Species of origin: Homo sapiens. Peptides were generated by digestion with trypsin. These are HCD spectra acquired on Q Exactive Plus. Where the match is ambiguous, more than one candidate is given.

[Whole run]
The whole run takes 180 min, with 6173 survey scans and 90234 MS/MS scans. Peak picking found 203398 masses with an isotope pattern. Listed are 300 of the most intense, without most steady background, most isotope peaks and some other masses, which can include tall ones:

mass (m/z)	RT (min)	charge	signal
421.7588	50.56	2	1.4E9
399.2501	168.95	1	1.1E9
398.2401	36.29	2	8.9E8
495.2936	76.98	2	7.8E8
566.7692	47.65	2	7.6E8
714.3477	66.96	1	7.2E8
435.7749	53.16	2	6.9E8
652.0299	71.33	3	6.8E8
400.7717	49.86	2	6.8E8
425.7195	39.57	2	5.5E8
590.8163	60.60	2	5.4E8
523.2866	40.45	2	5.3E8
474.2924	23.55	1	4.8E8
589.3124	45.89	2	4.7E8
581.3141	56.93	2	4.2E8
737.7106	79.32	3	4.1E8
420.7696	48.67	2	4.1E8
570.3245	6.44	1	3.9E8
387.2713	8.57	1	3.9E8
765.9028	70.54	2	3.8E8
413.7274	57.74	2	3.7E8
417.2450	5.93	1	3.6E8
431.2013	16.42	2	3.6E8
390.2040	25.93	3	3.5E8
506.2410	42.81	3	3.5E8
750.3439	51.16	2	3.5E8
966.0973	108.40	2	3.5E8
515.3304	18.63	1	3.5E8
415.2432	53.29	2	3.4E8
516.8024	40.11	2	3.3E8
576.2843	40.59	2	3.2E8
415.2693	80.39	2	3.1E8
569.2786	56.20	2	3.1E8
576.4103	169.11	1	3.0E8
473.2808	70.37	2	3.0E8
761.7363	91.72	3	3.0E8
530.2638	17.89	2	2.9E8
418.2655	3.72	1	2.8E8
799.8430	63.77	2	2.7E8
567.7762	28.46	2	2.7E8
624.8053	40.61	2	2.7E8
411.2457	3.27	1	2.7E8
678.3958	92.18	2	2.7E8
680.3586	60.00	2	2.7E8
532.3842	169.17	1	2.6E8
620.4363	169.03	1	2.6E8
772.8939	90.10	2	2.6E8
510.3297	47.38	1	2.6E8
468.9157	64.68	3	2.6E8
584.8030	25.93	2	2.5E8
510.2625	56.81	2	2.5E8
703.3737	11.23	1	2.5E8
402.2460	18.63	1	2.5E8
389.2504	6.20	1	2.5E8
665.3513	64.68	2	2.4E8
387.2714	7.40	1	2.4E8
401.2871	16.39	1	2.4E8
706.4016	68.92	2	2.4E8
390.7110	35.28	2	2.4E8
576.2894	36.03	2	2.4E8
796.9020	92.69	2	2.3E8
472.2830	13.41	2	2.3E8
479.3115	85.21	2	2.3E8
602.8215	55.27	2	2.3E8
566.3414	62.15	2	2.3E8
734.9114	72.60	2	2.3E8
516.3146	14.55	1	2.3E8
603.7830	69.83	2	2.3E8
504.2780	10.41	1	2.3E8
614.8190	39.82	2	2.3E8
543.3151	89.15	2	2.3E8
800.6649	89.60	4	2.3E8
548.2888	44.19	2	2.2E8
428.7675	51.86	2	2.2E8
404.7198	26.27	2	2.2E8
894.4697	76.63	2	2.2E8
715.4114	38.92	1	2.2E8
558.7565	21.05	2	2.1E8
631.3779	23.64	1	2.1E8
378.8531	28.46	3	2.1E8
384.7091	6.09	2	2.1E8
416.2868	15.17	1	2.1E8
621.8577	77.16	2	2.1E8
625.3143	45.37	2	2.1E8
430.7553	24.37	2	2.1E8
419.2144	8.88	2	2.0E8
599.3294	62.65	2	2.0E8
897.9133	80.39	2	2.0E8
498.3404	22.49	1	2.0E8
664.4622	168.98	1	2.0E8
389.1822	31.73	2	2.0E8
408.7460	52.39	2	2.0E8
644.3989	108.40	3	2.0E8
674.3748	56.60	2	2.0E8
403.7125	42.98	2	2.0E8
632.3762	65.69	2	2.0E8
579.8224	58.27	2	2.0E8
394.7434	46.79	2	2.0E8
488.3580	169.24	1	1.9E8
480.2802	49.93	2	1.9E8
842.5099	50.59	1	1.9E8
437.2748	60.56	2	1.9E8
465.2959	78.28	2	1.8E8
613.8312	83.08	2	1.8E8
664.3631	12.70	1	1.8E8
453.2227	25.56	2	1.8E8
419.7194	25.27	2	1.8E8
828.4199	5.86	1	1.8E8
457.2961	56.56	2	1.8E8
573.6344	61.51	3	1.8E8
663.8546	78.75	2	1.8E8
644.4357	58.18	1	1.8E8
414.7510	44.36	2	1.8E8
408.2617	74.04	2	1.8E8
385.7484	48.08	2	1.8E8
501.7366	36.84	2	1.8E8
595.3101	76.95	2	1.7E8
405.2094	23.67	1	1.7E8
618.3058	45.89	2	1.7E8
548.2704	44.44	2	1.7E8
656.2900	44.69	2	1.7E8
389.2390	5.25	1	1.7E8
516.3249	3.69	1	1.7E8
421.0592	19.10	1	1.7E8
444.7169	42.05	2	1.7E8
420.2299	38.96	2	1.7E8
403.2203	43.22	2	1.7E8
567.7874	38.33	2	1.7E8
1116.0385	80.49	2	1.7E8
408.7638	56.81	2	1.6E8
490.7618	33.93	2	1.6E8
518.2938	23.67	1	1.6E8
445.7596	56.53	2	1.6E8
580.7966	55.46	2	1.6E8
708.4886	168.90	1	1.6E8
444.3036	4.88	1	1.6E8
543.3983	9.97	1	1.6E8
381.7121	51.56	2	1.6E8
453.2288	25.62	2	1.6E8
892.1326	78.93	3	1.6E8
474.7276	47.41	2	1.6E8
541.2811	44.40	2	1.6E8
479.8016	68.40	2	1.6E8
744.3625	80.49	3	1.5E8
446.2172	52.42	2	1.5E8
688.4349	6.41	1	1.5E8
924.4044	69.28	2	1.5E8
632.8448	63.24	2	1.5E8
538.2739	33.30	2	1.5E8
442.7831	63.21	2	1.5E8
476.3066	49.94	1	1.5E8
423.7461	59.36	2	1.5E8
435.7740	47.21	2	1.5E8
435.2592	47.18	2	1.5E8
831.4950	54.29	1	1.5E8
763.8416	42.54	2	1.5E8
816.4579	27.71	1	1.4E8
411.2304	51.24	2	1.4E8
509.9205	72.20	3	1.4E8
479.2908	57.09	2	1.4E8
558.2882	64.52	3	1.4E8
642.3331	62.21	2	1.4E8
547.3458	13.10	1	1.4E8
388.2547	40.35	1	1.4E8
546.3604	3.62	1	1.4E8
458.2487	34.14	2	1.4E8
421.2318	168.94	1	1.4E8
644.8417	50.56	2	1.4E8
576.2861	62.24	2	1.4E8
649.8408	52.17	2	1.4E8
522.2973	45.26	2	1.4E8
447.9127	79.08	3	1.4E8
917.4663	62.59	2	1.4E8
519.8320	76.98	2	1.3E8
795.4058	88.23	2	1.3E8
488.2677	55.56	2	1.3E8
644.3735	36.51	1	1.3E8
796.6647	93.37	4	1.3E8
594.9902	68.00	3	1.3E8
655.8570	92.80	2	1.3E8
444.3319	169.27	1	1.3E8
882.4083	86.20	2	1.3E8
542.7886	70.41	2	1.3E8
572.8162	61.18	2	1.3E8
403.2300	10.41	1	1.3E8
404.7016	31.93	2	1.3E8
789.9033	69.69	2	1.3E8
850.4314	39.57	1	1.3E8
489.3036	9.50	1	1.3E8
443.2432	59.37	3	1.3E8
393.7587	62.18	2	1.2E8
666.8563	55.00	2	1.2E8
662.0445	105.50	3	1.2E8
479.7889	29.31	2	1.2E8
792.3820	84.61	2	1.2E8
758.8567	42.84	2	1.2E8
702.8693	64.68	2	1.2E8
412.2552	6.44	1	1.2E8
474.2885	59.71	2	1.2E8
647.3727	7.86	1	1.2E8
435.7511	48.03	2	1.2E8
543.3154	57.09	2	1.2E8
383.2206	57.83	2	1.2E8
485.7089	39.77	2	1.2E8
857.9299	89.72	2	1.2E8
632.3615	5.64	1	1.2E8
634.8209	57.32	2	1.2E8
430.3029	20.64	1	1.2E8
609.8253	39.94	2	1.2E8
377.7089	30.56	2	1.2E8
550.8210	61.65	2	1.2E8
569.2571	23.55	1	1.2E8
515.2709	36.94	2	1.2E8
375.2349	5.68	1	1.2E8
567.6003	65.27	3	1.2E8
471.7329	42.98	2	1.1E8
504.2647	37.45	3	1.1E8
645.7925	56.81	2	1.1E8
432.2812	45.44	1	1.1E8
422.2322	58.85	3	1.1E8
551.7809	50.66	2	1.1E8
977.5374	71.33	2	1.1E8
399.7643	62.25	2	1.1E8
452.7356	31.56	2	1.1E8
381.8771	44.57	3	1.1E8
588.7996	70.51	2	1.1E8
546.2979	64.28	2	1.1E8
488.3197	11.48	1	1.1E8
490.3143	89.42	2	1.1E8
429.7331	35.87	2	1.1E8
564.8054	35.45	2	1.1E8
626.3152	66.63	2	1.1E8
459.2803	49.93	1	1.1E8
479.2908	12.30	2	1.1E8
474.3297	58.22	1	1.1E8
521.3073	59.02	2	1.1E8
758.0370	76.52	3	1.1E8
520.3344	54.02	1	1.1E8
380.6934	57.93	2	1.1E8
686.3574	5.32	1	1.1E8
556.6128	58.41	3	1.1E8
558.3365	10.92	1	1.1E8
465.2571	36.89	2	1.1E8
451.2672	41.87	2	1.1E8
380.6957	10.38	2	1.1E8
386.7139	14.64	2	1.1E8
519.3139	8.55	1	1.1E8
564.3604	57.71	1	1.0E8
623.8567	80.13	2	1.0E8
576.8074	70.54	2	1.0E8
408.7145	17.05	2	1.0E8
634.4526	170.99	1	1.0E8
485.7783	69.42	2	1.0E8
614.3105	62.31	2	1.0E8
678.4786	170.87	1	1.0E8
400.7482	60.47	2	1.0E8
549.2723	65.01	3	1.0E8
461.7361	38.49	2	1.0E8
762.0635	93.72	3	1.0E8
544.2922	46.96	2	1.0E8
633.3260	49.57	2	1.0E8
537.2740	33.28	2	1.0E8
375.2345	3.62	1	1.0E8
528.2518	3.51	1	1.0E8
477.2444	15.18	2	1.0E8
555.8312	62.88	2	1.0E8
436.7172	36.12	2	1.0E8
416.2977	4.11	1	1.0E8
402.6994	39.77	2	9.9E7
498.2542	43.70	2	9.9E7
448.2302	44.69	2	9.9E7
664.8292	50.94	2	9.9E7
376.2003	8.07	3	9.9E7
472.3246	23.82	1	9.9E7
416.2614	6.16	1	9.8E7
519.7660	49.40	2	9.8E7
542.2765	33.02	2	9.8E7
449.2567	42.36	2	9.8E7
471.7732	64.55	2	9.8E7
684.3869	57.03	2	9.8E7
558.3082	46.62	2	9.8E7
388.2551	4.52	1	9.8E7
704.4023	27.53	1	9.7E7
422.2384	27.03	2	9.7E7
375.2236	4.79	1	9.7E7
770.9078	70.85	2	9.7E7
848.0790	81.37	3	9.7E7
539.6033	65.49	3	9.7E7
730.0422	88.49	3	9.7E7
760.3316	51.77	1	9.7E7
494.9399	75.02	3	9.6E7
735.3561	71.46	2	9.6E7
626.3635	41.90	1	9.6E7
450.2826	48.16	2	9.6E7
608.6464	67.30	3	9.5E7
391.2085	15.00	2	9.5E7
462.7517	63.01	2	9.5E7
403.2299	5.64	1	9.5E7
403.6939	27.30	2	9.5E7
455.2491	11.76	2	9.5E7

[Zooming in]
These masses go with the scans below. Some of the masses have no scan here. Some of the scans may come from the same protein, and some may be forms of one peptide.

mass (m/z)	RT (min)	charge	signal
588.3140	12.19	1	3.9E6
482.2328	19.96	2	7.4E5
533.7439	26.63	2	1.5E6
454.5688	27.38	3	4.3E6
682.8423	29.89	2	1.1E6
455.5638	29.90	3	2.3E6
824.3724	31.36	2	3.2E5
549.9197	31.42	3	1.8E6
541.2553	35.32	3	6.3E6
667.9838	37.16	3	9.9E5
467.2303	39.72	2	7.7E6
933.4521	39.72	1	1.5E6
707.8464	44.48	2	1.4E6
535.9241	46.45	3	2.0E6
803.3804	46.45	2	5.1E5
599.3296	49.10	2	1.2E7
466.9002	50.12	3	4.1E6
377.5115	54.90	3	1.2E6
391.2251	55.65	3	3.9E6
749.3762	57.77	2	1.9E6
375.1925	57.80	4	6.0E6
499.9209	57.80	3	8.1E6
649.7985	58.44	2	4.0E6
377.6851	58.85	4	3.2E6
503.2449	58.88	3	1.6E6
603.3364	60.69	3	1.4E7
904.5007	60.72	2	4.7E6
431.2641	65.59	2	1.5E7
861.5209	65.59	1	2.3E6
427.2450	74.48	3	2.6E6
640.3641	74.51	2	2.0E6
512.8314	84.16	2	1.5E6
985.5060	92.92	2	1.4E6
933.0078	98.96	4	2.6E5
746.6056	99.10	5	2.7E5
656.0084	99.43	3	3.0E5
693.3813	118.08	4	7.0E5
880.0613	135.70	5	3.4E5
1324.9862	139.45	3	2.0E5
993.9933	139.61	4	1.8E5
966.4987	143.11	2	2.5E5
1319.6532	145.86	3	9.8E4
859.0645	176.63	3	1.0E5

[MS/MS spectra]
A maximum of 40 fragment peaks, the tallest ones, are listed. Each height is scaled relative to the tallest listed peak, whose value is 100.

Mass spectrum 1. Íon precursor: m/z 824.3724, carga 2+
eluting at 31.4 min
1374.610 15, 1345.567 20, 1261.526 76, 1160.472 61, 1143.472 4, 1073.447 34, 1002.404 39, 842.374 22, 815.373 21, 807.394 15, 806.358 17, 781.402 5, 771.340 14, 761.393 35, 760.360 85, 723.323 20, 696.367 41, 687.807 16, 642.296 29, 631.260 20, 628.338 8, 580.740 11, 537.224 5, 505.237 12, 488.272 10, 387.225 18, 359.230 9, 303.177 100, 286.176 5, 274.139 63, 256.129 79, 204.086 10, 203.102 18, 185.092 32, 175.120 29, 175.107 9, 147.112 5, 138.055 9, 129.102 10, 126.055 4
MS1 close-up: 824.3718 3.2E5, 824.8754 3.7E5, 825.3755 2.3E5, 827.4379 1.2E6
Shortlist:
* TTALTSAC(cam)AEHSDQR [99%]
Peak assignments:
y1+	175.120
y2+	303.177
y4+	505.237
y5+	642.296
y6+	771.340
y7+	842.374
y8+	1002.404
y9+	1073.447
y9++	537.224
y10+	1160.472
y10++	580.740
y11+	1261.526
y11++	631.260
y12+	1374.610
y12++	687.807
y13++	723.323
b2+	203.102
b3+	274.139
b4+	387.225
b5+	488.272
b13+	1345.567
b2-H2O+	185.092
b3-H2O+	256.129
a2+	175.107
a4+	359.230
precursor-H2O++	815.373
internal TAL	286.176

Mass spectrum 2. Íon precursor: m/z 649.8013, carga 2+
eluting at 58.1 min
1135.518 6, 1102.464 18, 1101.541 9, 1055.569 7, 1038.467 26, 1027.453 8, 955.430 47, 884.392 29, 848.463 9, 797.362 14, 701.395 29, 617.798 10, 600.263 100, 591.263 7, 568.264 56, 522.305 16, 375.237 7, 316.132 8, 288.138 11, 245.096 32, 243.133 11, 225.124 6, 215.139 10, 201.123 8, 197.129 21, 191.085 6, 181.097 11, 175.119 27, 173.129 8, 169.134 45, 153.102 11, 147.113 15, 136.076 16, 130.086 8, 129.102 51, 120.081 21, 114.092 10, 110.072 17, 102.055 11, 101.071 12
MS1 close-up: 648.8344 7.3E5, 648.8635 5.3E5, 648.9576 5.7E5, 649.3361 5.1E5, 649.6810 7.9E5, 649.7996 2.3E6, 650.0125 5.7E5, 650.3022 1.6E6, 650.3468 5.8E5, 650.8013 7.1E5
Shortlist:
* VPM(ox)ASC(cam)DFSIR [99%]
Peak assignments:
y1+	175.119
y3+	375.237
y4+	522.305
y6+	797.362
y7+	884.392
y8+	955.430
y9+	1102.464
y10++	600.263
b2+	197.129
y9-CH4SO+	1038.467
y10-CH4SO+	1135.518
y10-CH4SO++	568.264
y10-H2O++	591.263
a2+	169.134
precursor-CH4SO++	617.798
internal SI-CO	173.129
internal SI	201.123
internal PM(ox)	245.096
internal PM(ox)A	316.132
F immonium	120.081

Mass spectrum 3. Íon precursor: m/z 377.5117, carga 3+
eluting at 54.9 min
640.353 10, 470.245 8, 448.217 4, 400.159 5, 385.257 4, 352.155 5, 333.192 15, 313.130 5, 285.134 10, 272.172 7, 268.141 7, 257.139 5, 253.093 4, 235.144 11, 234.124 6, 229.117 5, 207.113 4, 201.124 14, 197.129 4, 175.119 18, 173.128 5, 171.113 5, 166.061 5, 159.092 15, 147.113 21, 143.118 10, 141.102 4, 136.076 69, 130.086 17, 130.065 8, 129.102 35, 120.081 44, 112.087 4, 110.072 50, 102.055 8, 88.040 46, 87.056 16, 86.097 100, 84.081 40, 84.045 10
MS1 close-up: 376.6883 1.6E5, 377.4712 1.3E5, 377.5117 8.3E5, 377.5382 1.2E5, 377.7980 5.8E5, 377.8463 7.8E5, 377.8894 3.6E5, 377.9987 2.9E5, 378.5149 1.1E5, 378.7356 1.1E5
Shortlist:
* NFHFHDWK [90%]
Peak assignments:
y1+	147.113
y2+	333.192
y3+	448.217
y1-H2O+	129.102
y1-NH3+	130.086
a1+	87.056
a2+	234.124
internal FHD	400.159
K-NH3 immonium	84.081
D immonium	88.040
H immonium	110.072
F immonium	120.081
W immonium	159.092

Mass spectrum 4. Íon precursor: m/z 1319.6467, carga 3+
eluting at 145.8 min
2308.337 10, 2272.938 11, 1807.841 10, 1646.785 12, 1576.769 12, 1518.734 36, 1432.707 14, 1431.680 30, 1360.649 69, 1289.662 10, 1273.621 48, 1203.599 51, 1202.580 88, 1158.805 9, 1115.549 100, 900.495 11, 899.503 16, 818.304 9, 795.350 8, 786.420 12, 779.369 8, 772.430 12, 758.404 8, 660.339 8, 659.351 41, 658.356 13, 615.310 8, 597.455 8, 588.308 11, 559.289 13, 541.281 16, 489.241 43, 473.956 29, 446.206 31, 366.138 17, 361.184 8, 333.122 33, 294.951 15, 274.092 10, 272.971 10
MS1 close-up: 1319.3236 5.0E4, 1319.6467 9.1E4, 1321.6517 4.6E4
Shortlist:
* TC(cam)ALLVQLFDQSAQ(deam)SYQELLQSASASPMDIAVQEGR picked at isotope +1 [40%]
* TC(cam)ALLVQLFDQSAQSYQELLQSASASPMDIAVQEGR picked at isotope +2 [30%]
* TC(cam)ALLVQLFDQ(deam)SAQSYQELLQSASASPMDIAVQEGR picked at isotope +1 [10%]
* TC(cam)ALLVQLFDQSAQSYQ(deam)ELLQSASASPMDIAVQEGR picked at isotope +1 [5%]
The extra dalton could be deamidation or an isotope peak.
Peak assignments (top candidate):
y3+	361.184
y4+	489.241
y5+	588.308
y6+	659.351
y7+	772.430
y10+	1115.549
y11+	1202.580
y12+	1273.621
y13+	1360.649
y14+	1431.680
y15+	1518.734
y16+	1646.785
b3+	333.122
b4+	446.206
b5+	559.289
b6+	658.356
b7+	786.420
b8+	899.503
b11+	1289.662
b14+	1576.769
b5-H2O+	541.281

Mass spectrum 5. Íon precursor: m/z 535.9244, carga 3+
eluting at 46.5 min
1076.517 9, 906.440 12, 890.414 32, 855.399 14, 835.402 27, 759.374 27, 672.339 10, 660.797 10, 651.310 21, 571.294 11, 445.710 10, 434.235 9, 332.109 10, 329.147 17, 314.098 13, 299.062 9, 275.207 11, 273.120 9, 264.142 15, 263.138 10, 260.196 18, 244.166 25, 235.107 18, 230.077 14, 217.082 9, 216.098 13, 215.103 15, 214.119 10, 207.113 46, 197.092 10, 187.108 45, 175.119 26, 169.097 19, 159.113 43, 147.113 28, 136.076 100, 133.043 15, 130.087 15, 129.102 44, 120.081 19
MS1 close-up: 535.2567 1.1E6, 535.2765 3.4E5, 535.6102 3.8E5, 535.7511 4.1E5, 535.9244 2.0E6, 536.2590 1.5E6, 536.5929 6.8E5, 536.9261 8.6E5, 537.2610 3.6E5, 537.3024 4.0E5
Shortlist:
* VSVDESVMSTHSTAR [99%]
Peak assignments:
y1+	175.119
y4+	434.235
y5+	571.294
y6+	672.339
y7+	759.374
y8+	890.414
y8++	445.710
y10+	1076.517
y12++	660.797
b2+	187.108
b2-H2O+	169.097
a2+	159.113
internal DES-H2O	314.098
internal DES	332.109

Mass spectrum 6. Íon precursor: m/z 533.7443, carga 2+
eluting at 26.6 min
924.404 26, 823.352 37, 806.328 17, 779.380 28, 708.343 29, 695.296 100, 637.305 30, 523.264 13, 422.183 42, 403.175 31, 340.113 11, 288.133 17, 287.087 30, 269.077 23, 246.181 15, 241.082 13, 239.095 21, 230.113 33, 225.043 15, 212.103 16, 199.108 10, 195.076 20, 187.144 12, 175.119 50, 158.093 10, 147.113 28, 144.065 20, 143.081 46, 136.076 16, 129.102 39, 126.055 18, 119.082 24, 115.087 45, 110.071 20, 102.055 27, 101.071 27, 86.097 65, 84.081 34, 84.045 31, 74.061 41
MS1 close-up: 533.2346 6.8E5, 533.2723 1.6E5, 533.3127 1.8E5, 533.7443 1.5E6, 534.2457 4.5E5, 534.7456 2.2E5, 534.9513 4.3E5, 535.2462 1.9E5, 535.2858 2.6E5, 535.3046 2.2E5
Shortlist:
* AATQC(cam)LSC(cam)R [99%]
Peak assignments:
y1+	175.119
y3+	422.183
y5+	695.296
y6+	823.352
y7+	924.404
b2+	143.081
y1-NH3+	158.093
y6-NH3+	806.328
y6-H2O++	403.175
a2+	115.087
internal TQ-H2O	212.103
internal TQ	230.113
T immonium	74.061
Q-NH3 immonium	84.045
L/I immonium	86.097
Q immonium	101.071

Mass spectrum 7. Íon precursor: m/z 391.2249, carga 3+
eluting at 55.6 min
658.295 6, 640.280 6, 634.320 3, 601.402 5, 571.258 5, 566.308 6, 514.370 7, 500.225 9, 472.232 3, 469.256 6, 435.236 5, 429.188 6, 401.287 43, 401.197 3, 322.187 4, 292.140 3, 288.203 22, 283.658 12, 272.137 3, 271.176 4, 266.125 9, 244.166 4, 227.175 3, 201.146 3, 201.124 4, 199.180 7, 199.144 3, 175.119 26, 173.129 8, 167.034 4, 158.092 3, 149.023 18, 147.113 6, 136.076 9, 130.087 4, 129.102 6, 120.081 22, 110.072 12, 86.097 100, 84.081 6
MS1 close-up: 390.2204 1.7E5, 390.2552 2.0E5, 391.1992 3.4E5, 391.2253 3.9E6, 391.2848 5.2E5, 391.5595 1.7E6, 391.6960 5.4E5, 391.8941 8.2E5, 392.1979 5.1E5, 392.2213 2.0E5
Shortlist:
* AGHYAASIIIR [99%]
Peak assignments:
y1+	175.119
y2+	288.203
y3+	401.287
y3++	201.146
y4+	514.370
y5+	601.402
b3+	266.125
b4+	429.188
b5+	500.225
b6+	571.258
b7+	658.295
y1-NH3+	158.092
y2-NH3+	271.176
b7-H2O+	640.280
a5+	472.232
internal SI-CO	173.129
internal II-CO	199.180
internal SI	201.124
internal II	227.175
L/I immonium	86.097
H immonium	110.072
Y immonium	136.076

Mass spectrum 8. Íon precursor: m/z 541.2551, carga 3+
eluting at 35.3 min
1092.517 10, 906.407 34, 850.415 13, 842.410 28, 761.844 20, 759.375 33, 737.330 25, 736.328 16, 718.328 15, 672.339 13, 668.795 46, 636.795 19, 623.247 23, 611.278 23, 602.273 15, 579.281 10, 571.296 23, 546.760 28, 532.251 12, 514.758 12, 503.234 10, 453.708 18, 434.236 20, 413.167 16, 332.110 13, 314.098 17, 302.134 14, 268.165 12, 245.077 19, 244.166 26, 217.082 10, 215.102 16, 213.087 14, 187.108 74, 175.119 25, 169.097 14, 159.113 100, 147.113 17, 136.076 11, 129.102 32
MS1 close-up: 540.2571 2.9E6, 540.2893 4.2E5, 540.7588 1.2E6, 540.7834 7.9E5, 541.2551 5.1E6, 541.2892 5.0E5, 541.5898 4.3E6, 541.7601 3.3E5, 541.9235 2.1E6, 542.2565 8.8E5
Against scan 5, the neutral mass is about 15.99 Da heavier. Recurring here: scan 5's b2+, y1+, y4+, y5+, y6+ and y7+. Shifted by that mass, divided by the ion's charge: scan 5's y8+ to 906.407, y8++ to 453.708, y10+ to 1092.517, y12++ to 668.795.
Shortlist:
* VSVDESVM(ox)STHSTAR [99%]
Peak assignments:
y1+	175.119
y4+	434.236
y5+	571.296
y6+	672.339
y7+	759.375
y8+	906.407
y8++	453.708
y10+	1092.517
y10++	546.760
y11++	611.278
y12++	668.795
y13++	718.328
y14++	761.844
b2+	187.108
y8-CH4SO+	842.410
y10-CH4SO++	514.758
y11-CH4SO++	579.281
y11-H2O++	602.273
y12-CH4SO++	636.795
b2-H2O+	169.097
b3-H2O+	268.165
a2+	159.113
internal VD	215.102
internal ES	217.082
internal DE	245.077
internal SVD	302.134
internal DES-H2O	314.098
internal DES	332.110

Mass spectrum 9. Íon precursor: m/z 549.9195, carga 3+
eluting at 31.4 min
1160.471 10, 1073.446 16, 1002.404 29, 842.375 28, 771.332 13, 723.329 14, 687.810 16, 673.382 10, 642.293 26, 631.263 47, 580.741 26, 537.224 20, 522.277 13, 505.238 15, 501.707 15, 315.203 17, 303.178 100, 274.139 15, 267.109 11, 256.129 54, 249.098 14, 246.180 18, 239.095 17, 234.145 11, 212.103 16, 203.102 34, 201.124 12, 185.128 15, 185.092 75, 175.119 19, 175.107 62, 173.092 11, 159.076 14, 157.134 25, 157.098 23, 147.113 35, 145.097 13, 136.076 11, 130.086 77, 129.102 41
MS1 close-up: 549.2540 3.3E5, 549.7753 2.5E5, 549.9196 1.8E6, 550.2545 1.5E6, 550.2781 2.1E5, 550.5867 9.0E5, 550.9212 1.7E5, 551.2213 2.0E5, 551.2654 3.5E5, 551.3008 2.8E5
The same neutral mass as scan 1, at another charge and at about the same time. The peaks in common include scan 1's y8+, y9+, y9++, y10+, y10++, y11++, y12++ and y13++.
Shortlist:
* TTALTSAC(cam)AEHSDQR [99%]
Peak assignments:
y1+	175.119
y2+	303.178
y4+	505.238
y5+	642.293
y6+	771.332
y7+	842.375
y8+	1002.404
y8++	501.707
y9+	1073.446
y9++	537.224
y10+	1160.471
y10++	580.741
y11++	631.263
y12++	687.810
y13++	723.329
b2+	203.102
b3+	274.139
b2-H2O+	185.092
b3-H2O+	256.129
a2+	175.107
internal TA-CO	145.097
internal AL-CO	157.134
internal SA	159.076
internal TA	173.092
internal AL	185.128
internal EH-H2O	249.098
internal EH	267.109

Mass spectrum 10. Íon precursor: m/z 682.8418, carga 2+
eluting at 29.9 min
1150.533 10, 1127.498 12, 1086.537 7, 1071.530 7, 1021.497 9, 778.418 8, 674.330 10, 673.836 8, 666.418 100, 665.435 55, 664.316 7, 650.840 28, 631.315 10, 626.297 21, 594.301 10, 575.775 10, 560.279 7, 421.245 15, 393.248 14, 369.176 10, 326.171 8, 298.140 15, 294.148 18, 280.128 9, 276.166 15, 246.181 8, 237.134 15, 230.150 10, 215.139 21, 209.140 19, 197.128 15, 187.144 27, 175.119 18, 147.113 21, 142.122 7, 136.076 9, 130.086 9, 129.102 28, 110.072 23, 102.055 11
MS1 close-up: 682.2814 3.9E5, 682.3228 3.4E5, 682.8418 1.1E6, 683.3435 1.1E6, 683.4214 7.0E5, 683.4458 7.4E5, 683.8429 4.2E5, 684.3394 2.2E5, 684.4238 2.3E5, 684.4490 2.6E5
Shortlist:
* LTENENKLEM(ox)K [99%]
Peak assignments:
y1+	147.113
y2+	294.148
y6+	778.418
y8+	1021.497
y9+	1150.533
y9++	575.775
y10++	626.297
b2+	215.139
b9+	1071.530
y1-H2O+	129.102
y1-NH3+	130.086
y2-CH4SO+	230.150
y9-CH4SO+	1086.537
y10-CH4SO++	594.301
b2-H2O+	197.128
b3-H2O+	326.171
a2+	187.144
precursor-CH4SO++	650.840
precursor-H2O++	673.836
precursor-NH3++	674.330
E immonium	102.055

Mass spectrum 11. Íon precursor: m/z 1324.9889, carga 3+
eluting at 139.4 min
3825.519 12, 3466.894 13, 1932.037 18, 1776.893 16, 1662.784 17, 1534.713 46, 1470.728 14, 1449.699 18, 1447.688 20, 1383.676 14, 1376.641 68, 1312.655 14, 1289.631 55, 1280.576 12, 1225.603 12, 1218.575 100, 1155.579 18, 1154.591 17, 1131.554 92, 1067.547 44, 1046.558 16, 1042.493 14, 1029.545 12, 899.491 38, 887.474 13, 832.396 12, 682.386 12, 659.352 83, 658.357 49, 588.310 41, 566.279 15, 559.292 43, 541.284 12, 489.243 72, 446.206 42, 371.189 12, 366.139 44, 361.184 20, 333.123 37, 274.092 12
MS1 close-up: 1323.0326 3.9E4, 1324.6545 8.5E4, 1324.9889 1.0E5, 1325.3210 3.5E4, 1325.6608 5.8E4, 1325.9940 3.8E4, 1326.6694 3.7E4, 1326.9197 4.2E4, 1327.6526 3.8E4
Shortlist:
* TC(cam)ALLVQLFDQSAQSYQELLQSASASPM(ox)DIAVQEGR picked at isotope +2 [45%]
* TC(cam)ALLVQLFDQ(deam)SAQSYQELLQSASASPM(ox)DIAVQEGR picked at isotope +1 [20%]
* TC(cam)ALLVQLFDQSAQ(deam)SYQELLQSASASPM(ox)DIAVQEGR picked at isotope +1 [20%]
* TC(cam)ALLVQLFDQSAQSYQ(deam)ELLQSASASPM(ox)DIAVQEGR picked at isotope +1 [10%]
The extra dalton could be deamidation or an isotope peak.
Peak assignments (top candidate):
y3+	361.184
y4+	489.243
y5+	588.310
y6+	659.352
y8+	887.474
y10+	1131.554
y10++	566.279
y11+	1218.575
y13+	1376.641
y14+	1447.688
y15+	1534.713
b3+	333.123
b4+	446.206
b5+	559.292
b6+	658.357
b8+	899.491
b9+	1046.558
b11+	1289.631
b15+	1662.784
y10-CH4SO+	1067.547
y13-CH4SO+	1312.655
y15-CH4SO+	1470.728
b5-H2O+	541.284
b9-NH3+	1029.545

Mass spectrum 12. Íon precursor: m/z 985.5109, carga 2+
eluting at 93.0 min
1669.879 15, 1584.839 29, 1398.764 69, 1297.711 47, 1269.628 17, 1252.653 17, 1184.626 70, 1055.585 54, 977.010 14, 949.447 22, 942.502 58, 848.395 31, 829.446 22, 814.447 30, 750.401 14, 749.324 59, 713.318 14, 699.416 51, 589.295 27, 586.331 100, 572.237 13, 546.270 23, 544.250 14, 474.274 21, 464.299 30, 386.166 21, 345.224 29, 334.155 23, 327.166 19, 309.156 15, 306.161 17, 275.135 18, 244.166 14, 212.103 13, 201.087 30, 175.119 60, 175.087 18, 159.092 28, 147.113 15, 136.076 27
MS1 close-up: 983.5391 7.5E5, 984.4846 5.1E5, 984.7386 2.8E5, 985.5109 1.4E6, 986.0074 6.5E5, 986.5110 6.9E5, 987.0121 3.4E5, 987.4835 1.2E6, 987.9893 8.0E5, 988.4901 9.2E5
Shortlist:
* AEGQWTLEIQDLPSQVR [99%]
Peak assignments:
y1+	175.119
y5+	586.331
y6+	699.416
y7+	814.447
y8+	942.502
y9+	1055.585
y10+	1184.626
y11+	1297.711
y12+	1398.764
y13+	1584.839
b2+	201.087
b4+	386.166
W immonium	159.092

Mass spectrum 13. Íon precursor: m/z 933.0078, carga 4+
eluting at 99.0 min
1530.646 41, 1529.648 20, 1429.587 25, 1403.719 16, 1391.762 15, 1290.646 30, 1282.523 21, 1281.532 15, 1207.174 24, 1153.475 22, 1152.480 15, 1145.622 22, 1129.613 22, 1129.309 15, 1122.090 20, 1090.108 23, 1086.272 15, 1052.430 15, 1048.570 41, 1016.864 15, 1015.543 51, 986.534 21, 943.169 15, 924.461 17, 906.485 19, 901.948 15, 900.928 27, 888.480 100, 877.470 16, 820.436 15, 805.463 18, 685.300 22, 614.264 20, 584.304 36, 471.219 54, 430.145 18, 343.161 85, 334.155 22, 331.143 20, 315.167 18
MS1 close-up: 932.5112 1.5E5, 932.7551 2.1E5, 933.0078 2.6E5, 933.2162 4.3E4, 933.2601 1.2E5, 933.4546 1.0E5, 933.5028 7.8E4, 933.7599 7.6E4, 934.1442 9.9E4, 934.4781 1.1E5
Shortlist:
* NDIQIVSLQSSEPHPHLDVLLFVEKPGSAQISTK picked at isotope +2 [85%]
Peak assignments:
y9+	888.480
y11+	1145.622
y13+	1391.762
y20++	1090.108
y22++	1207.174
y27+++	986.534
y28+++	1015.543
y29+++	1048.570
y30+++	1086.272
b3+	343.161
b4+	471.219
b5+	584.304
a3+	315.167

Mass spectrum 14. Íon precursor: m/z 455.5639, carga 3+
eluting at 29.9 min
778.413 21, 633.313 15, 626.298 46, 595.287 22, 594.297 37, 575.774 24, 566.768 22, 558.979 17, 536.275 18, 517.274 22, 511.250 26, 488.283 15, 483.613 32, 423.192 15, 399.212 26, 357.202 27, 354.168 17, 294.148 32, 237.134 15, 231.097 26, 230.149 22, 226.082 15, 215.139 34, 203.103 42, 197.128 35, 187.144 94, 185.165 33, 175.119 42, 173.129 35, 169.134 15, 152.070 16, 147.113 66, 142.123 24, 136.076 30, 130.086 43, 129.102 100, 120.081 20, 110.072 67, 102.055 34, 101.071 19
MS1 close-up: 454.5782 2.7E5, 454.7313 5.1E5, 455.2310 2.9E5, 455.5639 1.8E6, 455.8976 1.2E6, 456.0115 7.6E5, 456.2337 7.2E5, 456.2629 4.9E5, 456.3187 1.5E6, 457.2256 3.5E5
Same neutral mass as scan 10, at another charge and at about the same time. Shared peaks include scan 10's b2+, y1+, y2+, y6+, y9++ and y10++.
Shortlist:
* LTENENKLEM(ox)K [99%]
Peak assignments:
y1+	147.113
y2+	294.148
y3+	423.192
y4+	536.275
y6+	778.413
y8++	511.250
y9++	575.774
y10++	626.298
b2+	215.139
y1-H2O+	129.102
y1-NH3+	130.086
y2-CH4SO+	230.149
y9-H2O++	566.768
y10-CH4SO++	594.297
b2-H2O+	197.128
a2+	187.144
E immonium	102.055

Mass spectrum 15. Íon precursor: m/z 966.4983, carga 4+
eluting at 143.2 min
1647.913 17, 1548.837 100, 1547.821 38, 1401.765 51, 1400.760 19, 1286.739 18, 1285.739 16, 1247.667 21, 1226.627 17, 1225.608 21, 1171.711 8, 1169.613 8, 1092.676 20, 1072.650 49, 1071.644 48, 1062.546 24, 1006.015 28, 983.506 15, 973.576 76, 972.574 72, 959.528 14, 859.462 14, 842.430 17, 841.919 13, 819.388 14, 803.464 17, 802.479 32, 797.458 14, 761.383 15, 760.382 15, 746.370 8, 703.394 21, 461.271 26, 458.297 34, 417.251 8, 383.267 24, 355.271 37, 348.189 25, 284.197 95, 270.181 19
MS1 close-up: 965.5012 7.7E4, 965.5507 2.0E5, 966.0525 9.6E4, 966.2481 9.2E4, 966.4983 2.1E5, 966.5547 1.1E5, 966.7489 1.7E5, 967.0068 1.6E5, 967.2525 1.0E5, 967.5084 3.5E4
Shortlist:
* FLQDSVEYC(cam)IIGVTILSQLTNEINQADTTHPLTK picked at isotope +1 [90%]
Peak assignments:
y4+	458.297
y7+	797.458
y9+	983.506
y11+	1225.608
y15++	841.919
y18++	1006.015
y19++	1062.546
y21++	1169.613
y23++	1247.667
b7+	819.388

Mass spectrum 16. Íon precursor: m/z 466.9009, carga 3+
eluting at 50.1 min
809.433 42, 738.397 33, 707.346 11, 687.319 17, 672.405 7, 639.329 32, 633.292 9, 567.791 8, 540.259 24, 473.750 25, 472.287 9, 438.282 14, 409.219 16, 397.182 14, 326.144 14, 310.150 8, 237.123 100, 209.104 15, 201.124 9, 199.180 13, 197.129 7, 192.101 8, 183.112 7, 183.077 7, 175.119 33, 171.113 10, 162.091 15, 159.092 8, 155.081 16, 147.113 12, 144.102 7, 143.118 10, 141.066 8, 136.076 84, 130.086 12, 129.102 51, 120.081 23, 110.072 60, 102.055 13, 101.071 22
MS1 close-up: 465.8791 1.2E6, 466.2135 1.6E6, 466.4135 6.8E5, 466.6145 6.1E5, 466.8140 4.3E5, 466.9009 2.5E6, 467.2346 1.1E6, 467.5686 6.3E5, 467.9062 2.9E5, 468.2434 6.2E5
Shortlist:
* TYSTHAVVMYAR [99%]
Peak assignments:
y1+	175.119
y3+	409.219
y4+	540.259
y5+	639.329
y6+	738.397
y7+	809.433
y8++	473.750
y10++	567.791
a2+	237.123
internal AV-CO	143.118
internal AV	171.113
internal HA	209.104
internal THA	310.150
internal STH	326.144
internal STHA	397.182
H immonium	110.072
Y immonium	136.076

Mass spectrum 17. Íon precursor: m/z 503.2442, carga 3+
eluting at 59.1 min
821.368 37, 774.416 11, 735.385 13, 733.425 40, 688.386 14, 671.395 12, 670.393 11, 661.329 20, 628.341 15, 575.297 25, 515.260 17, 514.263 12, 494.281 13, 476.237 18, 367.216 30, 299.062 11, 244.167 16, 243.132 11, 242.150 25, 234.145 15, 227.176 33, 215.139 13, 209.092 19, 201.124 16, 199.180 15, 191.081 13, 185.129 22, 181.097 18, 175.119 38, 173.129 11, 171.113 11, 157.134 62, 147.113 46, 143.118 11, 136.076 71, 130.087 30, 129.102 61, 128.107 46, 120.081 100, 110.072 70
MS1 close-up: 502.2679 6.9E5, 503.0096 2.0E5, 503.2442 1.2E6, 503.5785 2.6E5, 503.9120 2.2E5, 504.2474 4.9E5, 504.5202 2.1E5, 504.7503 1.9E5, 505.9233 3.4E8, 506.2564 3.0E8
Shortlist:
* QPM(ox)FYHLGHFSK [90%]
Peak assignments:
y1+	147.113
y2+	234.145
y5+	575.297
y6+	688.386
y1-H2O+	129.102
y1-NH3+	130.087
b2-NH3+	209.092
H immonium	110.072
F immonium	120.081
Y immonium	136.076

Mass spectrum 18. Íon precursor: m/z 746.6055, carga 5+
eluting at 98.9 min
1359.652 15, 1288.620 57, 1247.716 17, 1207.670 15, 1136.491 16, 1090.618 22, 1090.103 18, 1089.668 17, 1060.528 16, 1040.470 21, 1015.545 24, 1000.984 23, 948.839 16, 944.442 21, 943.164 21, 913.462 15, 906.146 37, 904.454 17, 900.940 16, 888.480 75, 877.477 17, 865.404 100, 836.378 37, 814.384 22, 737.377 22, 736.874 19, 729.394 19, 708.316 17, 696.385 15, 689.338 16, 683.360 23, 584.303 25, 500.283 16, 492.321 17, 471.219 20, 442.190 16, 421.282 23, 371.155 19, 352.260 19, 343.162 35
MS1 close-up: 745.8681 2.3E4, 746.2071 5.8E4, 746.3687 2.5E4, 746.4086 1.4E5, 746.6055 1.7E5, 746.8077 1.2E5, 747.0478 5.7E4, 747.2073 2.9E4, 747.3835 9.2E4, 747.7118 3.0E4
Shortlist:
* NDIQIVSLQSSEPHPHLDVLLFVEKPGSAQISTK picked at isotope +2 [85%]
Peak assignments:
y9+	888.480
y13++	696.385
y20++	1090.103
y25+++	906.146
y26+++	948.839
y28+++	1015.545
b3+	343.162
b4+	471.219
b5+	584.303
b6+	683.360
y10-NH3++	500.283

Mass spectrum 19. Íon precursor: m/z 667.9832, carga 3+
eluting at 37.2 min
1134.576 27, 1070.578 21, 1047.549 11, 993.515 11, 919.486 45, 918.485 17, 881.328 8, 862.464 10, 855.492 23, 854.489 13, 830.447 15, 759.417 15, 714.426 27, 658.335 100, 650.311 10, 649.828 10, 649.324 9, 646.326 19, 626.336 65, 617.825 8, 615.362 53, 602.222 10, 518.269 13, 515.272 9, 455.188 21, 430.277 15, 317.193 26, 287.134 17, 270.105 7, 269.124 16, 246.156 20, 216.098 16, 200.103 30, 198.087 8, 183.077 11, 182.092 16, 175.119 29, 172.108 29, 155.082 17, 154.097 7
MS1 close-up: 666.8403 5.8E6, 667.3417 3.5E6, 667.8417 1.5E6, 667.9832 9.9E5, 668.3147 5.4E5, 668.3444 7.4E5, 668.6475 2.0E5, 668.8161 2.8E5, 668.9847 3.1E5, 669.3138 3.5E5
Shortlist:
* ISREEC(triox)DKYALQSQQR [35%]
Peak assignments:
y1+	175.119
y4+	518.269
y5+	646.326
y6+	759.417
y7+	830.447
y8+	993.515
b7+	881.328

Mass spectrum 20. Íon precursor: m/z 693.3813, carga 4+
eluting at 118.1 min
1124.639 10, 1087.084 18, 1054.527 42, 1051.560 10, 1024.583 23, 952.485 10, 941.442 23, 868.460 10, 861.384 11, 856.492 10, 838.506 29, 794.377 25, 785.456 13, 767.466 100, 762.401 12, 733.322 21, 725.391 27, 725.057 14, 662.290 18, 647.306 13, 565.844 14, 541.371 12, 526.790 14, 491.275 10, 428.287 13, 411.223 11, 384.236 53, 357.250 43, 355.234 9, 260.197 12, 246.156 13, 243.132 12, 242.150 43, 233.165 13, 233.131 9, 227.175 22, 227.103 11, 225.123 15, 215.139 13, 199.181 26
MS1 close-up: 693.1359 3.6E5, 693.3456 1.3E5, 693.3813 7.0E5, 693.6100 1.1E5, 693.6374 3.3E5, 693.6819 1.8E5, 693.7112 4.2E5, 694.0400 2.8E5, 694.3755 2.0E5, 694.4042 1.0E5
Shortlist: unidentified

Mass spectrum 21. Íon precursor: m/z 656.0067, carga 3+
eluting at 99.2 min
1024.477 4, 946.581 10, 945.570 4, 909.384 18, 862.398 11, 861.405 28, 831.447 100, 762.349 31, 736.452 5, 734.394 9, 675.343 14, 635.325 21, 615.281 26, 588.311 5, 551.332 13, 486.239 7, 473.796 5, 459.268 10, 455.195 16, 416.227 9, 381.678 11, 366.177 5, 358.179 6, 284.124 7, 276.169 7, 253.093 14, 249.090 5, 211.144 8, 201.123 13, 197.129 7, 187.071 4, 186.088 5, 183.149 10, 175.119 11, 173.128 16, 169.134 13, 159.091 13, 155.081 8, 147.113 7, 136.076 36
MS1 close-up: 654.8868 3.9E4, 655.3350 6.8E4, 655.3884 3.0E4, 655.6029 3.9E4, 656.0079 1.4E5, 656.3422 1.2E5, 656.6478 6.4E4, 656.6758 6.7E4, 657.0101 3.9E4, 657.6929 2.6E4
Shortlist:
* (ac)-LAMQEFM(ox)ILPVGAANFR [85%]
Peak assignments:
y1+	175.119
y6+	635.325
y7+	734.394
y8+	831.447
y8++	416.227
b3+	358.179
b4+	486.239
b5+	615.281
b6+	762.349
b7+	909.384
internal PV-CO	169.134
internal LP-CO	183.149
internal AN	186.088
internal PV	197.129
internal LP	211.144

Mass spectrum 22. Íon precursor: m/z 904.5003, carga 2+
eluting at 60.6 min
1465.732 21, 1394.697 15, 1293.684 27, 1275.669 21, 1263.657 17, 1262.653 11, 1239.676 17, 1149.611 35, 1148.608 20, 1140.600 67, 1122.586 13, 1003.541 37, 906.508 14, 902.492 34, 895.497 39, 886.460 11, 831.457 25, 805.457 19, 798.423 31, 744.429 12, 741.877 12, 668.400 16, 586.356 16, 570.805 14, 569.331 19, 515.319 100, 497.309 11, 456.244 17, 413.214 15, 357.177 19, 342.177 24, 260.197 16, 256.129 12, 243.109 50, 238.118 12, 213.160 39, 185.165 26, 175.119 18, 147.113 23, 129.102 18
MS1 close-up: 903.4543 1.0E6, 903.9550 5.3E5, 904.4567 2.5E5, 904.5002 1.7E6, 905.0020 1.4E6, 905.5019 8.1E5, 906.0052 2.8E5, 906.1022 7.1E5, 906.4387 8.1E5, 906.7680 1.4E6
Shortlist:
* LVLDQVHTASGTAPGTLK [99%]
Peak assignments:
y1+	147.113
y2+	260.197
y5+	515.319
y6+	586.356
y8+	744.429
y9+	831.457
y10+	902.492
y11+	1003.541
y12+	1140.600
y12++	570.805
y13+	1239.676
y15++	741.877
y16++	798.423
b2+	213.160
b5+	569.331
b6+	668.400
b7+	805.457
b8+	906.508
b13+	1293.684
y1-H2O+	129.102
y5-H2O+	497.309
y12-H2O+	1122.586
y15-NH3+	1465.732
b13-H2O+	1275.669
a2+	185.165
precursor-H2O++	895.497
internal PGT-H2O	238.118
internal PGT	256.129
internal LDQ	357.177
internal VLDQ	456.244

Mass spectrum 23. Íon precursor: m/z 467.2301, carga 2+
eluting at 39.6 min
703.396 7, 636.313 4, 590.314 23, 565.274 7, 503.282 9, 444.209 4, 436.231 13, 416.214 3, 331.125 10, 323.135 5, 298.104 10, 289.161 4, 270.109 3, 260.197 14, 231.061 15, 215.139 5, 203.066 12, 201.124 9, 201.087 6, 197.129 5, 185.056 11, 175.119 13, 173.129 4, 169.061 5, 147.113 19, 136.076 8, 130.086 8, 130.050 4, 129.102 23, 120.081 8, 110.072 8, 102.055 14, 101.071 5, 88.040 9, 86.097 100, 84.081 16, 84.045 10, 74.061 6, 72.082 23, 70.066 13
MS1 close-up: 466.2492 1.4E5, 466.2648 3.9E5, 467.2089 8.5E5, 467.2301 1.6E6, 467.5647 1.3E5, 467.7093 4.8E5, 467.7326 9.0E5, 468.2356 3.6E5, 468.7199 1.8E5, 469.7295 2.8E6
Shortlist:
* DDLSGADIK [99%]
Peak assignments:
y1+	147.113
y2+	260.197
y5+	503.282
y6+	590.314
y7+	703.396
b2+	231.061
y1-H2O+	129.102
y1-NH3+	130.086
a1+	88.040
a2+	203.066
internal LS-CO	173.129
internal LS	201.124
internal SGAD	331.125
K-NH3 immonium	84.081
L/I immonium	86.097

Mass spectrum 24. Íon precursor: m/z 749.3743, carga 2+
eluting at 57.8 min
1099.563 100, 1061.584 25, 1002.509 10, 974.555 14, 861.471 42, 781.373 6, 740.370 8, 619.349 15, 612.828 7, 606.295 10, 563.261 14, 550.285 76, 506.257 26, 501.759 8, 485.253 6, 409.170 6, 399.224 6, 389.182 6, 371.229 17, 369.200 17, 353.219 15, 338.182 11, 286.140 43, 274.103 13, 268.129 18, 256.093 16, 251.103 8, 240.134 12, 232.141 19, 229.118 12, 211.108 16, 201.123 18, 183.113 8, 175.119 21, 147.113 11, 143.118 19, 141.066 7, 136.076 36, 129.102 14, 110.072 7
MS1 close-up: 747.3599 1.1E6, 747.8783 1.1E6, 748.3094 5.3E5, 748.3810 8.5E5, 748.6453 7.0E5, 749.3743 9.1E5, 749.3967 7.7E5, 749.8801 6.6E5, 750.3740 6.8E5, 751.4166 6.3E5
Shortlist:
* GTDYSILEIHHGR [99%]
Peak assignments:
y1+	175.119
y2+	232.141
y3+	369.200
y4+	506.257
y7+	861.471
y8+	974.555
y9+	1061.584
y10++	612.828
b3+	274.103
b2-H2O+	141.066
b3-H2O+	256.093
precursor-H2O++	740.370
H immonium	110.072
Y immonium	136.076

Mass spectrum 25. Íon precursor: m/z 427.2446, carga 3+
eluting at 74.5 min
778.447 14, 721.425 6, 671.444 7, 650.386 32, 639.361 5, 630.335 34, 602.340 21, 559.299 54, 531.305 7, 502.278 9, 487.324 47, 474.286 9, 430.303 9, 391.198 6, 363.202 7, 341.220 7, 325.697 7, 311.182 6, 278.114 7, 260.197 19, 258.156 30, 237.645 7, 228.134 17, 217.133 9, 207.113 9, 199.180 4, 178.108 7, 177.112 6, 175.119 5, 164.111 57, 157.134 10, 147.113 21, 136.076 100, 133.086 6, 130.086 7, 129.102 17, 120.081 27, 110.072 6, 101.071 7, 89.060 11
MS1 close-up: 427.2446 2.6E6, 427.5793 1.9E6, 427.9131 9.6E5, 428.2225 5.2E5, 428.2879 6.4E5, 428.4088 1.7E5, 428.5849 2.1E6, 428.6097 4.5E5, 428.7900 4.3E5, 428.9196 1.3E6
Shortlist:
* RTPFGAYGGLLK [99%]
Peak assignments:
y1+	147.113
y2+	260.197
y4+	430.303
y5+	487.324
y6+	650.386
y6++	325.697
y7+	721.425
y8+	778.447
b2+	258.156
b3++	178.108
b4+	502.278
b5+	559.299
b6+	630.335
y1-H2O+	129.102
y1-NH3+	130.086
a4+	474.286
a5+	531.305
a6+	602.340
internal GGL	228.134
internal YGG	278.114
internal GGLL	341.220
internal YGGL	391.198
F immonium	120.081
Y immonium	136.076

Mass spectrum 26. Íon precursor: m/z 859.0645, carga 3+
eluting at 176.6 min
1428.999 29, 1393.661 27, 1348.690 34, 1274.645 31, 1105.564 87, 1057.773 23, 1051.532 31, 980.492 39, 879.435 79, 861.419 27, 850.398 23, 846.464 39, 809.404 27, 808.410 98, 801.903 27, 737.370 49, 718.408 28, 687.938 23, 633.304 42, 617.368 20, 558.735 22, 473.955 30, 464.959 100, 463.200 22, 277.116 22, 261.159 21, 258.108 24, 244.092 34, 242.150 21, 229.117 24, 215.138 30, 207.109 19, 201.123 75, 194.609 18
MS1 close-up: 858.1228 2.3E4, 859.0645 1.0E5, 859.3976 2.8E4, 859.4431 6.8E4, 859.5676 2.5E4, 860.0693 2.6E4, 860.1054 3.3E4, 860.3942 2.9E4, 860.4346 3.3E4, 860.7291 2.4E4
Shortlist: no confident match

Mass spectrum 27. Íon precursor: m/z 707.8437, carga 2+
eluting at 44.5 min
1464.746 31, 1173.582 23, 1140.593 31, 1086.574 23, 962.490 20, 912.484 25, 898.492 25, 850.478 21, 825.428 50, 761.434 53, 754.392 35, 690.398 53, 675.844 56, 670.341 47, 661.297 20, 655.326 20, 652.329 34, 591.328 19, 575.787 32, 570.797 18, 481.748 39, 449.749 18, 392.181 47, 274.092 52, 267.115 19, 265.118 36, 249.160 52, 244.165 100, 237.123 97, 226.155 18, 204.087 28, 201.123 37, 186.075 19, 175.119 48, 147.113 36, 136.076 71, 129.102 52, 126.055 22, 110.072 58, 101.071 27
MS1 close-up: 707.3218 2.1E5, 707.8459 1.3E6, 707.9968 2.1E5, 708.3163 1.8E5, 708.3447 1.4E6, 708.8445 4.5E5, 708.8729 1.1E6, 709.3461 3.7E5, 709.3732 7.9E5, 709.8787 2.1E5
Against scan 16, this peptide measures about 15.99 Da heavier. Shared peaks include scan 16's y1+. Shifted by that mass, divided by the ion's charge: scan 16's y5+ to 655.326, y6+ to 754.392, y7+ to 825.428, y8++ to 481.748, y10++ to 575.787.
Shortlist:
* TYSTHAVVM(ox)YAR [99%]
Peak assignments:
y1+	175.119
y5+	655.326
y6+	754.392
y7+	825.428
y8+	962.490
y8++	481.748
y10++	575.787
b2+	265.118
b6+	661.297
y5-CH4SO+	591.328
y6-CH4SO+	690.398
y7-CH4SO+	761.434
y8-CH4SO+	898.492
y8-CH4SO++	449.749
y10-CH4SO+	1086.574
a2+	237.123
precursor-CH4SO++	675.844
H immonium	110.072
Y immonium	136.076

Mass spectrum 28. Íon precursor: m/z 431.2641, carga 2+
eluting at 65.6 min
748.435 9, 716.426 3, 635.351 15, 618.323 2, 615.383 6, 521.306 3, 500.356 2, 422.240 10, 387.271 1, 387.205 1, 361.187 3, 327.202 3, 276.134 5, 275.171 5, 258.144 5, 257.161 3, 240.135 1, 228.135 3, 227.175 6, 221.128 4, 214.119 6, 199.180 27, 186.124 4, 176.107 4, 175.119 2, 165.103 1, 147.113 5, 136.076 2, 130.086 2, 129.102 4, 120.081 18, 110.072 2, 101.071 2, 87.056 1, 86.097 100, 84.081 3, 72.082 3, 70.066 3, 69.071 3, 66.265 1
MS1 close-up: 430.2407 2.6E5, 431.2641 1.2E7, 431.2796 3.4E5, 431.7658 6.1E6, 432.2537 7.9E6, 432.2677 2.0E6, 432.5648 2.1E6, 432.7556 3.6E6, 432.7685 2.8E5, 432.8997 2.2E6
Shortlist:
* ILNVFQK [99%]
Peak assignments:
y1+	147.113
y2+	275.171
y3+	422.240
y4+	521.306
y5+	635.351
y6+	748.435
b2+	227.175
y1-H2O+	129.102
y1-NH3+	130.086
y2-H2O+	257.161
y2-NH3+	258.144
y5-NH3+	618.323
a2+	199.180
internal NV-CO	186.124
internal NV	214.119
internal LN	228.135
internal FQ	276.134
internal LNV	327.202
internal NVF	361.187
V immonium	72.082
K-NH3 immonium	84.081
L/I immonium	86.097
N immonium	87.056
Q immonium	101.071
F immonium	120.081
Probably co-isolated: FTDILVR (2+), giving y1+ 175.119, y3+ 387.271, y4+ 500.356, y5+ 615.383, y6+ 716.426

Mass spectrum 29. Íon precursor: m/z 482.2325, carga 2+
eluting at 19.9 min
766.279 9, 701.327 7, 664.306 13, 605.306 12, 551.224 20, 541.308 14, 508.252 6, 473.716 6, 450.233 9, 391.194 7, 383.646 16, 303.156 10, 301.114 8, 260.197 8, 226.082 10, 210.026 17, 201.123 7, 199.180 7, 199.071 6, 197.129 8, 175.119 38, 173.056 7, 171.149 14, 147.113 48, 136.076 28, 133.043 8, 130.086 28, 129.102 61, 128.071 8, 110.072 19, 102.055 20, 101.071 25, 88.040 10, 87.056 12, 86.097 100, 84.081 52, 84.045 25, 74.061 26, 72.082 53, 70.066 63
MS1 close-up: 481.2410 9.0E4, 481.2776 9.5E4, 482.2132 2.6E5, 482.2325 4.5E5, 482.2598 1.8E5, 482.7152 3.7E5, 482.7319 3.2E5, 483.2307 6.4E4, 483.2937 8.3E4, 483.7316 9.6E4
Shortlist:
* M(ox)DNNAAAIK [90%]
Peak assignments:
y1+	147.113
y2+	260.197
y1-H2O+	129.102
y1-NH3+	130.086
b2-CH4SO+	199.071
precursor-CH4SO++	450.233
precursor-NH3++	473.716
K-NH3 immonium	84.081
L/I immonium	86.097
N immonium	87.056
D immonium	88.040

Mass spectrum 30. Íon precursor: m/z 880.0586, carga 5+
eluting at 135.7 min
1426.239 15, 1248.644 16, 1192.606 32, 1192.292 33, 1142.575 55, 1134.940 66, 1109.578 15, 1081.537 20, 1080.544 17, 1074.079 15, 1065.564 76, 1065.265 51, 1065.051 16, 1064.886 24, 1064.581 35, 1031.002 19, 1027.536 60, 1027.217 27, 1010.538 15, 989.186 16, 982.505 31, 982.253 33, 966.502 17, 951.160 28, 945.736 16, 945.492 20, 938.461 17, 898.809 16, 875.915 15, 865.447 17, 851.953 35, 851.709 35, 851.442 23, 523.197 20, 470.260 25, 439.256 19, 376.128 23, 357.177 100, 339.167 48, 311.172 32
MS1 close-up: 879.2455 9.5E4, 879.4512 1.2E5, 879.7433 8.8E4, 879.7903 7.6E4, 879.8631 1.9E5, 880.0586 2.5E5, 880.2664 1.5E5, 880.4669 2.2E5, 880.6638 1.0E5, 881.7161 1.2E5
Shortlist:
* ENILFGM(ox)GNPLLDISAVVDKDFLDKYSLKPNDQILAEDK picked at isotope +2 [40%]
* ENILFGM(ox)GN(deam)PLLDISAVVDKDFLDKYSLKPNDQILAEDK picked at isotope +1 [15%]
The extra dalton could be deamidation or an isotope peak.
Peak assignments (top candidate):
y10+	1142.575
y22+++	865.447
y25++	1426.239
y25+++	951.160
y28+++	1064.886
y30+++	1134.940
b3+	357.177
b4+	470.260
b3-H2O+	339.167
internal GM(ox)GN	376.128
internal PLLD	439.256

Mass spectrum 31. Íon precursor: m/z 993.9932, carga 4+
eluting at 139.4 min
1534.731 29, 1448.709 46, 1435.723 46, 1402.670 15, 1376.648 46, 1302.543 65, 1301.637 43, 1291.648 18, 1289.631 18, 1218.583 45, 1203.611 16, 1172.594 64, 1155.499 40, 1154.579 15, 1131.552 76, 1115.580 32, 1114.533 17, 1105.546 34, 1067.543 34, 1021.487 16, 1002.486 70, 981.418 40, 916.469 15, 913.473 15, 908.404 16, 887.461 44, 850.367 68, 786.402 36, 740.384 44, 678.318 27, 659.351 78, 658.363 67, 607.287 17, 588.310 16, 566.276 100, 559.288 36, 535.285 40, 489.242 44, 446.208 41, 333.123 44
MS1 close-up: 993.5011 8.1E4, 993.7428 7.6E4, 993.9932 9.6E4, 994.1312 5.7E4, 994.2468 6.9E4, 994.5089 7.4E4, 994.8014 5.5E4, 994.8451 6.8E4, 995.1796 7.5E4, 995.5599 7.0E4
Shortlist:
* TC(cam)ALLVQLFDQSAQSYQELLQSASASPM(ox)DIAVQEGR picked at isotope +2 [70%]
* TC(cam)ALLVQLFDQ(deam)SAQSYQELLQSASASPM(ox)DIAVQEGR picked at isotope +1 [10%]
* TC(cam)ALLVQ(deam)LFDQSAQSYQELLQSASASPM(ox)DIAVQEGR picked at isotope +1 [5%]
The extra dalton could be deamidation or an isotope peak.
Peak assignments (top candidate):
y4+	489.242
y5+	588.310
y6+	659.351
y8+	887.461
y10+	1131.552
y10++	566.276
y11+	1218.583
y13+	1376.648
y15+	1534.731
b3+	333.123
b4+	446.208
b5+	559.288
b6+	658.363
b7+	786.402
y10-CH4SO+	1067.543
y10-NH3+	1114.533
y11-CH4SO+	1154.579

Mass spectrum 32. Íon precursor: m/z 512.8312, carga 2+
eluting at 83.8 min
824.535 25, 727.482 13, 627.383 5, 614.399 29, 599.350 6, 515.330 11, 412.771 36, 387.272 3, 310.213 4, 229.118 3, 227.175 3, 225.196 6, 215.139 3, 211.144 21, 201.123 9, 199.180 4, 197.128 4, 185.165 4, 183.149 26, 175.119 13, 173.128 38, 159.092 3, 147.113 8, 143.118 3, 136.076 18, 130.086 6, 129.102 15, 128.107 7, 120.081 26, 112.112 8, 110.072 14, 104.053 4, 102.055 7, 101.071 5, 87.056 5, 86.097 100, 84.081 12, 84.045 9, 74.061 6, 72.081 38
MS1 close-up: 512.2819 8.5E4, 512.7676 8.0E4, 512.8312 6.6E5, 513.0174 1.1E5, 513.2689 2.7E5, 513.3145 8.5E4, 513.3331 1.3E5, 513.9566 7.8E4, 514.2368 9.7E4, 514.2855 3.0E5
Shortlist:
* SIPLVQVLR [99%]
Peak assignments:
y1+	175.119
y3+	387.272
y4+	515.330
y5+	614.399
y6+	727.482
y7+	824.535
y7++	412.771
b2+	201.123
a2+	173.128
internal IP-CO	183.149
internal IP	211.144
internal PLV	310.213
V immonium	72.081
Q-NH3 immonium	84.045
L/I immonium	86.097
Q immonium	101.071

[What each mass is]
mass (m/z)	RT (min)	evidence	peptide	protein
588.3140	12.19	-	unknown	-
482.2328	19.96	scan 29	M(ox)DNNAAAIK	UBE3A
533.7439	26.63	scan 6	AATQC(cam)LSC(cam)R	PCSK6
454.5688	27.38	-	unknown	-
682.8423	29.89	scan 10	LTENENKLEM(ox)K	FAT1
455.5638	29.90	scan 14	LTENENKLEM(ox)K	FAT1
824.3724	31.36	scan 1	TTALTSAC(cam)AEHSDQR	PCSK6
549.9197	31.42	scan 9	TTALTSAC(cam)AEHSDQR	PCSK6
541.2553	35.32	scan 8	VSVDESVM(ox)STHSTAR	FAT1
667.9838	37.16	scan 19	ISREEC(triox)DKYALQSQQR (only a guess)	ACAA2, if the peptide is right
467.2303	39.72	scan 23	DDLSGADIK	PSMC1
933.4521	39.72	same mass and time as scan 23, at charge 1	DDLSGADIK	PSMC1
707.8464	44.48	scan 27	TYSTHAVVM(ox)YAR	FAT1
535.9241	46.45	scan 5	VSVDESVMSTHSTAR	FAT1
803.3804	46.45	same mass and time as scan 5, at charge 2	VSVDESVMSTHSTAR	FAT1
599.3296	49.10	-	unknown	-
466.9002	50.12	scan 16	TYSTHAVVMYAR	FAT1
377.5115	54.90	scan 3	NFHFHDWK	PCSK6
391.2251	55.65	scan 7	AGHYAASIIIR	ADK
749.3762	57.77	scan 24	GTDYSILEIHHGR	FAT1
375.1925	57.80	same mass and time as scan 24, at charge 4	GTDYSILEIHHGR	FAT1
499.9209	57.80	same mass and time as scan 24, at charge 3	GTDYSILEIHHGR	FAT1
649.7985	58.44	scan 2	VPM(ox)ASC(cam)DFSIR	GBA1
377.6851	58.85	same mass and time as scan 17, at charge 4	QPM(ox)FYHLGHFSK	GBA1
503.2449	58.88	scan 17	QPM(ox)FYHLGHFSK	GBA1
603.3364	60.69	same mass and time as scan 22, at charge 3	LVLDQVHTASGTAPGTLK	FAT1
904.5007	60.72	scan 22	LVLDQVHTASGTAPGTLK	FAT1
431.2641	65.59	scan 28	ILNVFQK	FAT1
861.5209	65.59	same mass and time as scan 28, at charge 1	ILNVFQK	FAT1
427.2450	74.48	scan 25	RTPFGAYGGLLK	ACAA2
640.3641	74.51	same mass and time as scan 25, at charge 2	RTPFGAYGGLLK	ACAA2
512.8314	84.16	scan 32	SIPLVQVLR	PCSK6
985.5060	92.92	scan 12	AEGQWTLEIQDLPSQVR	PCSK6
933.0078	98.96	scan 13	NDIQIVSLQSSEPHPHLDVLLFVEKPGSAQISTK picked at isotope +2	FAT1
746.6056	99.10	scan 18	NDIQIVSLQSSEPHPHLDVLLFVEKPGSAQISTK picked at isotope +2	FAT1
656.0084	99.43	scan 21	(ac)-LAMQEFM(ox)ILPVGAANFR	ENO1
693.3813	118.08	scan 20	unknown	-
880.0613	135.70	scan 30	ENILFGM(ox)GNPLLDISAVVDKDFLDKYSLKPNDQILAEDK picked at isotope +2 (only a guess)	ADK, if the peptide is right
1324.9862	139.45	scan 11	TC(cam)ALLVQLFDQSAQSYQELLQSASASPM(ox)DIAVQEGR picked at isotope +2 (uncertain)	XPO7
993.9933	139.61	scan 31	TC(cam)ALLVQLFDQSAQSYQELLQSASASPM(ox)DIAVQEGR picked at isotope +2 (uncertain)	XPO7
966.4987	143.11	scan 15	FLQDSVEYC(cam)IIGVTILSQLTNEINQADTTHPLTK picked at isotope +1	XPO7
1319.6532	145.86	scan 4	TC(cam)ALLVQLFDQSAQ(deam)SYQELLQSASASPMDIAVQEGR picked at isotope +1 (uncertain)	XPO7
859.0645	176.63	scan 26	unknown	-

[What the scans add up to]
- Scans 1, 3, 6, 9, 12 and 32: 5 peptides of Proprotein convertase subtilisin/kexin type 6 (PCSK6, P29122). These scans cover residues 512-535, 598-614, 760-768 and 869-876 of its 969 residues.
- Scans 2 and 17: 2 peptides of Lysosomal acid glucosylceramidase (GBA1, P04062). These scans cover residues 160-170 and 453-464 of its 536 residues.
- Scans 4, 11, 15 and 31: 2 peptides of Exportin-7 (XPO7, Q9UIA9). These scans cover residues 140-173 and 457-492 of its 1087 residues.
- Scans 5, 8, 10, 13, 14, 16, 18, 22, 24, 27 and 28: 7 peptides of Protocadherin Fat 1 (FAT1, Q14517). These scans cover residues 3676-3709, 3730-3736, 3752-3766, 3844-3854, 3861-3885 and 3925-3942 of its 4588 residues.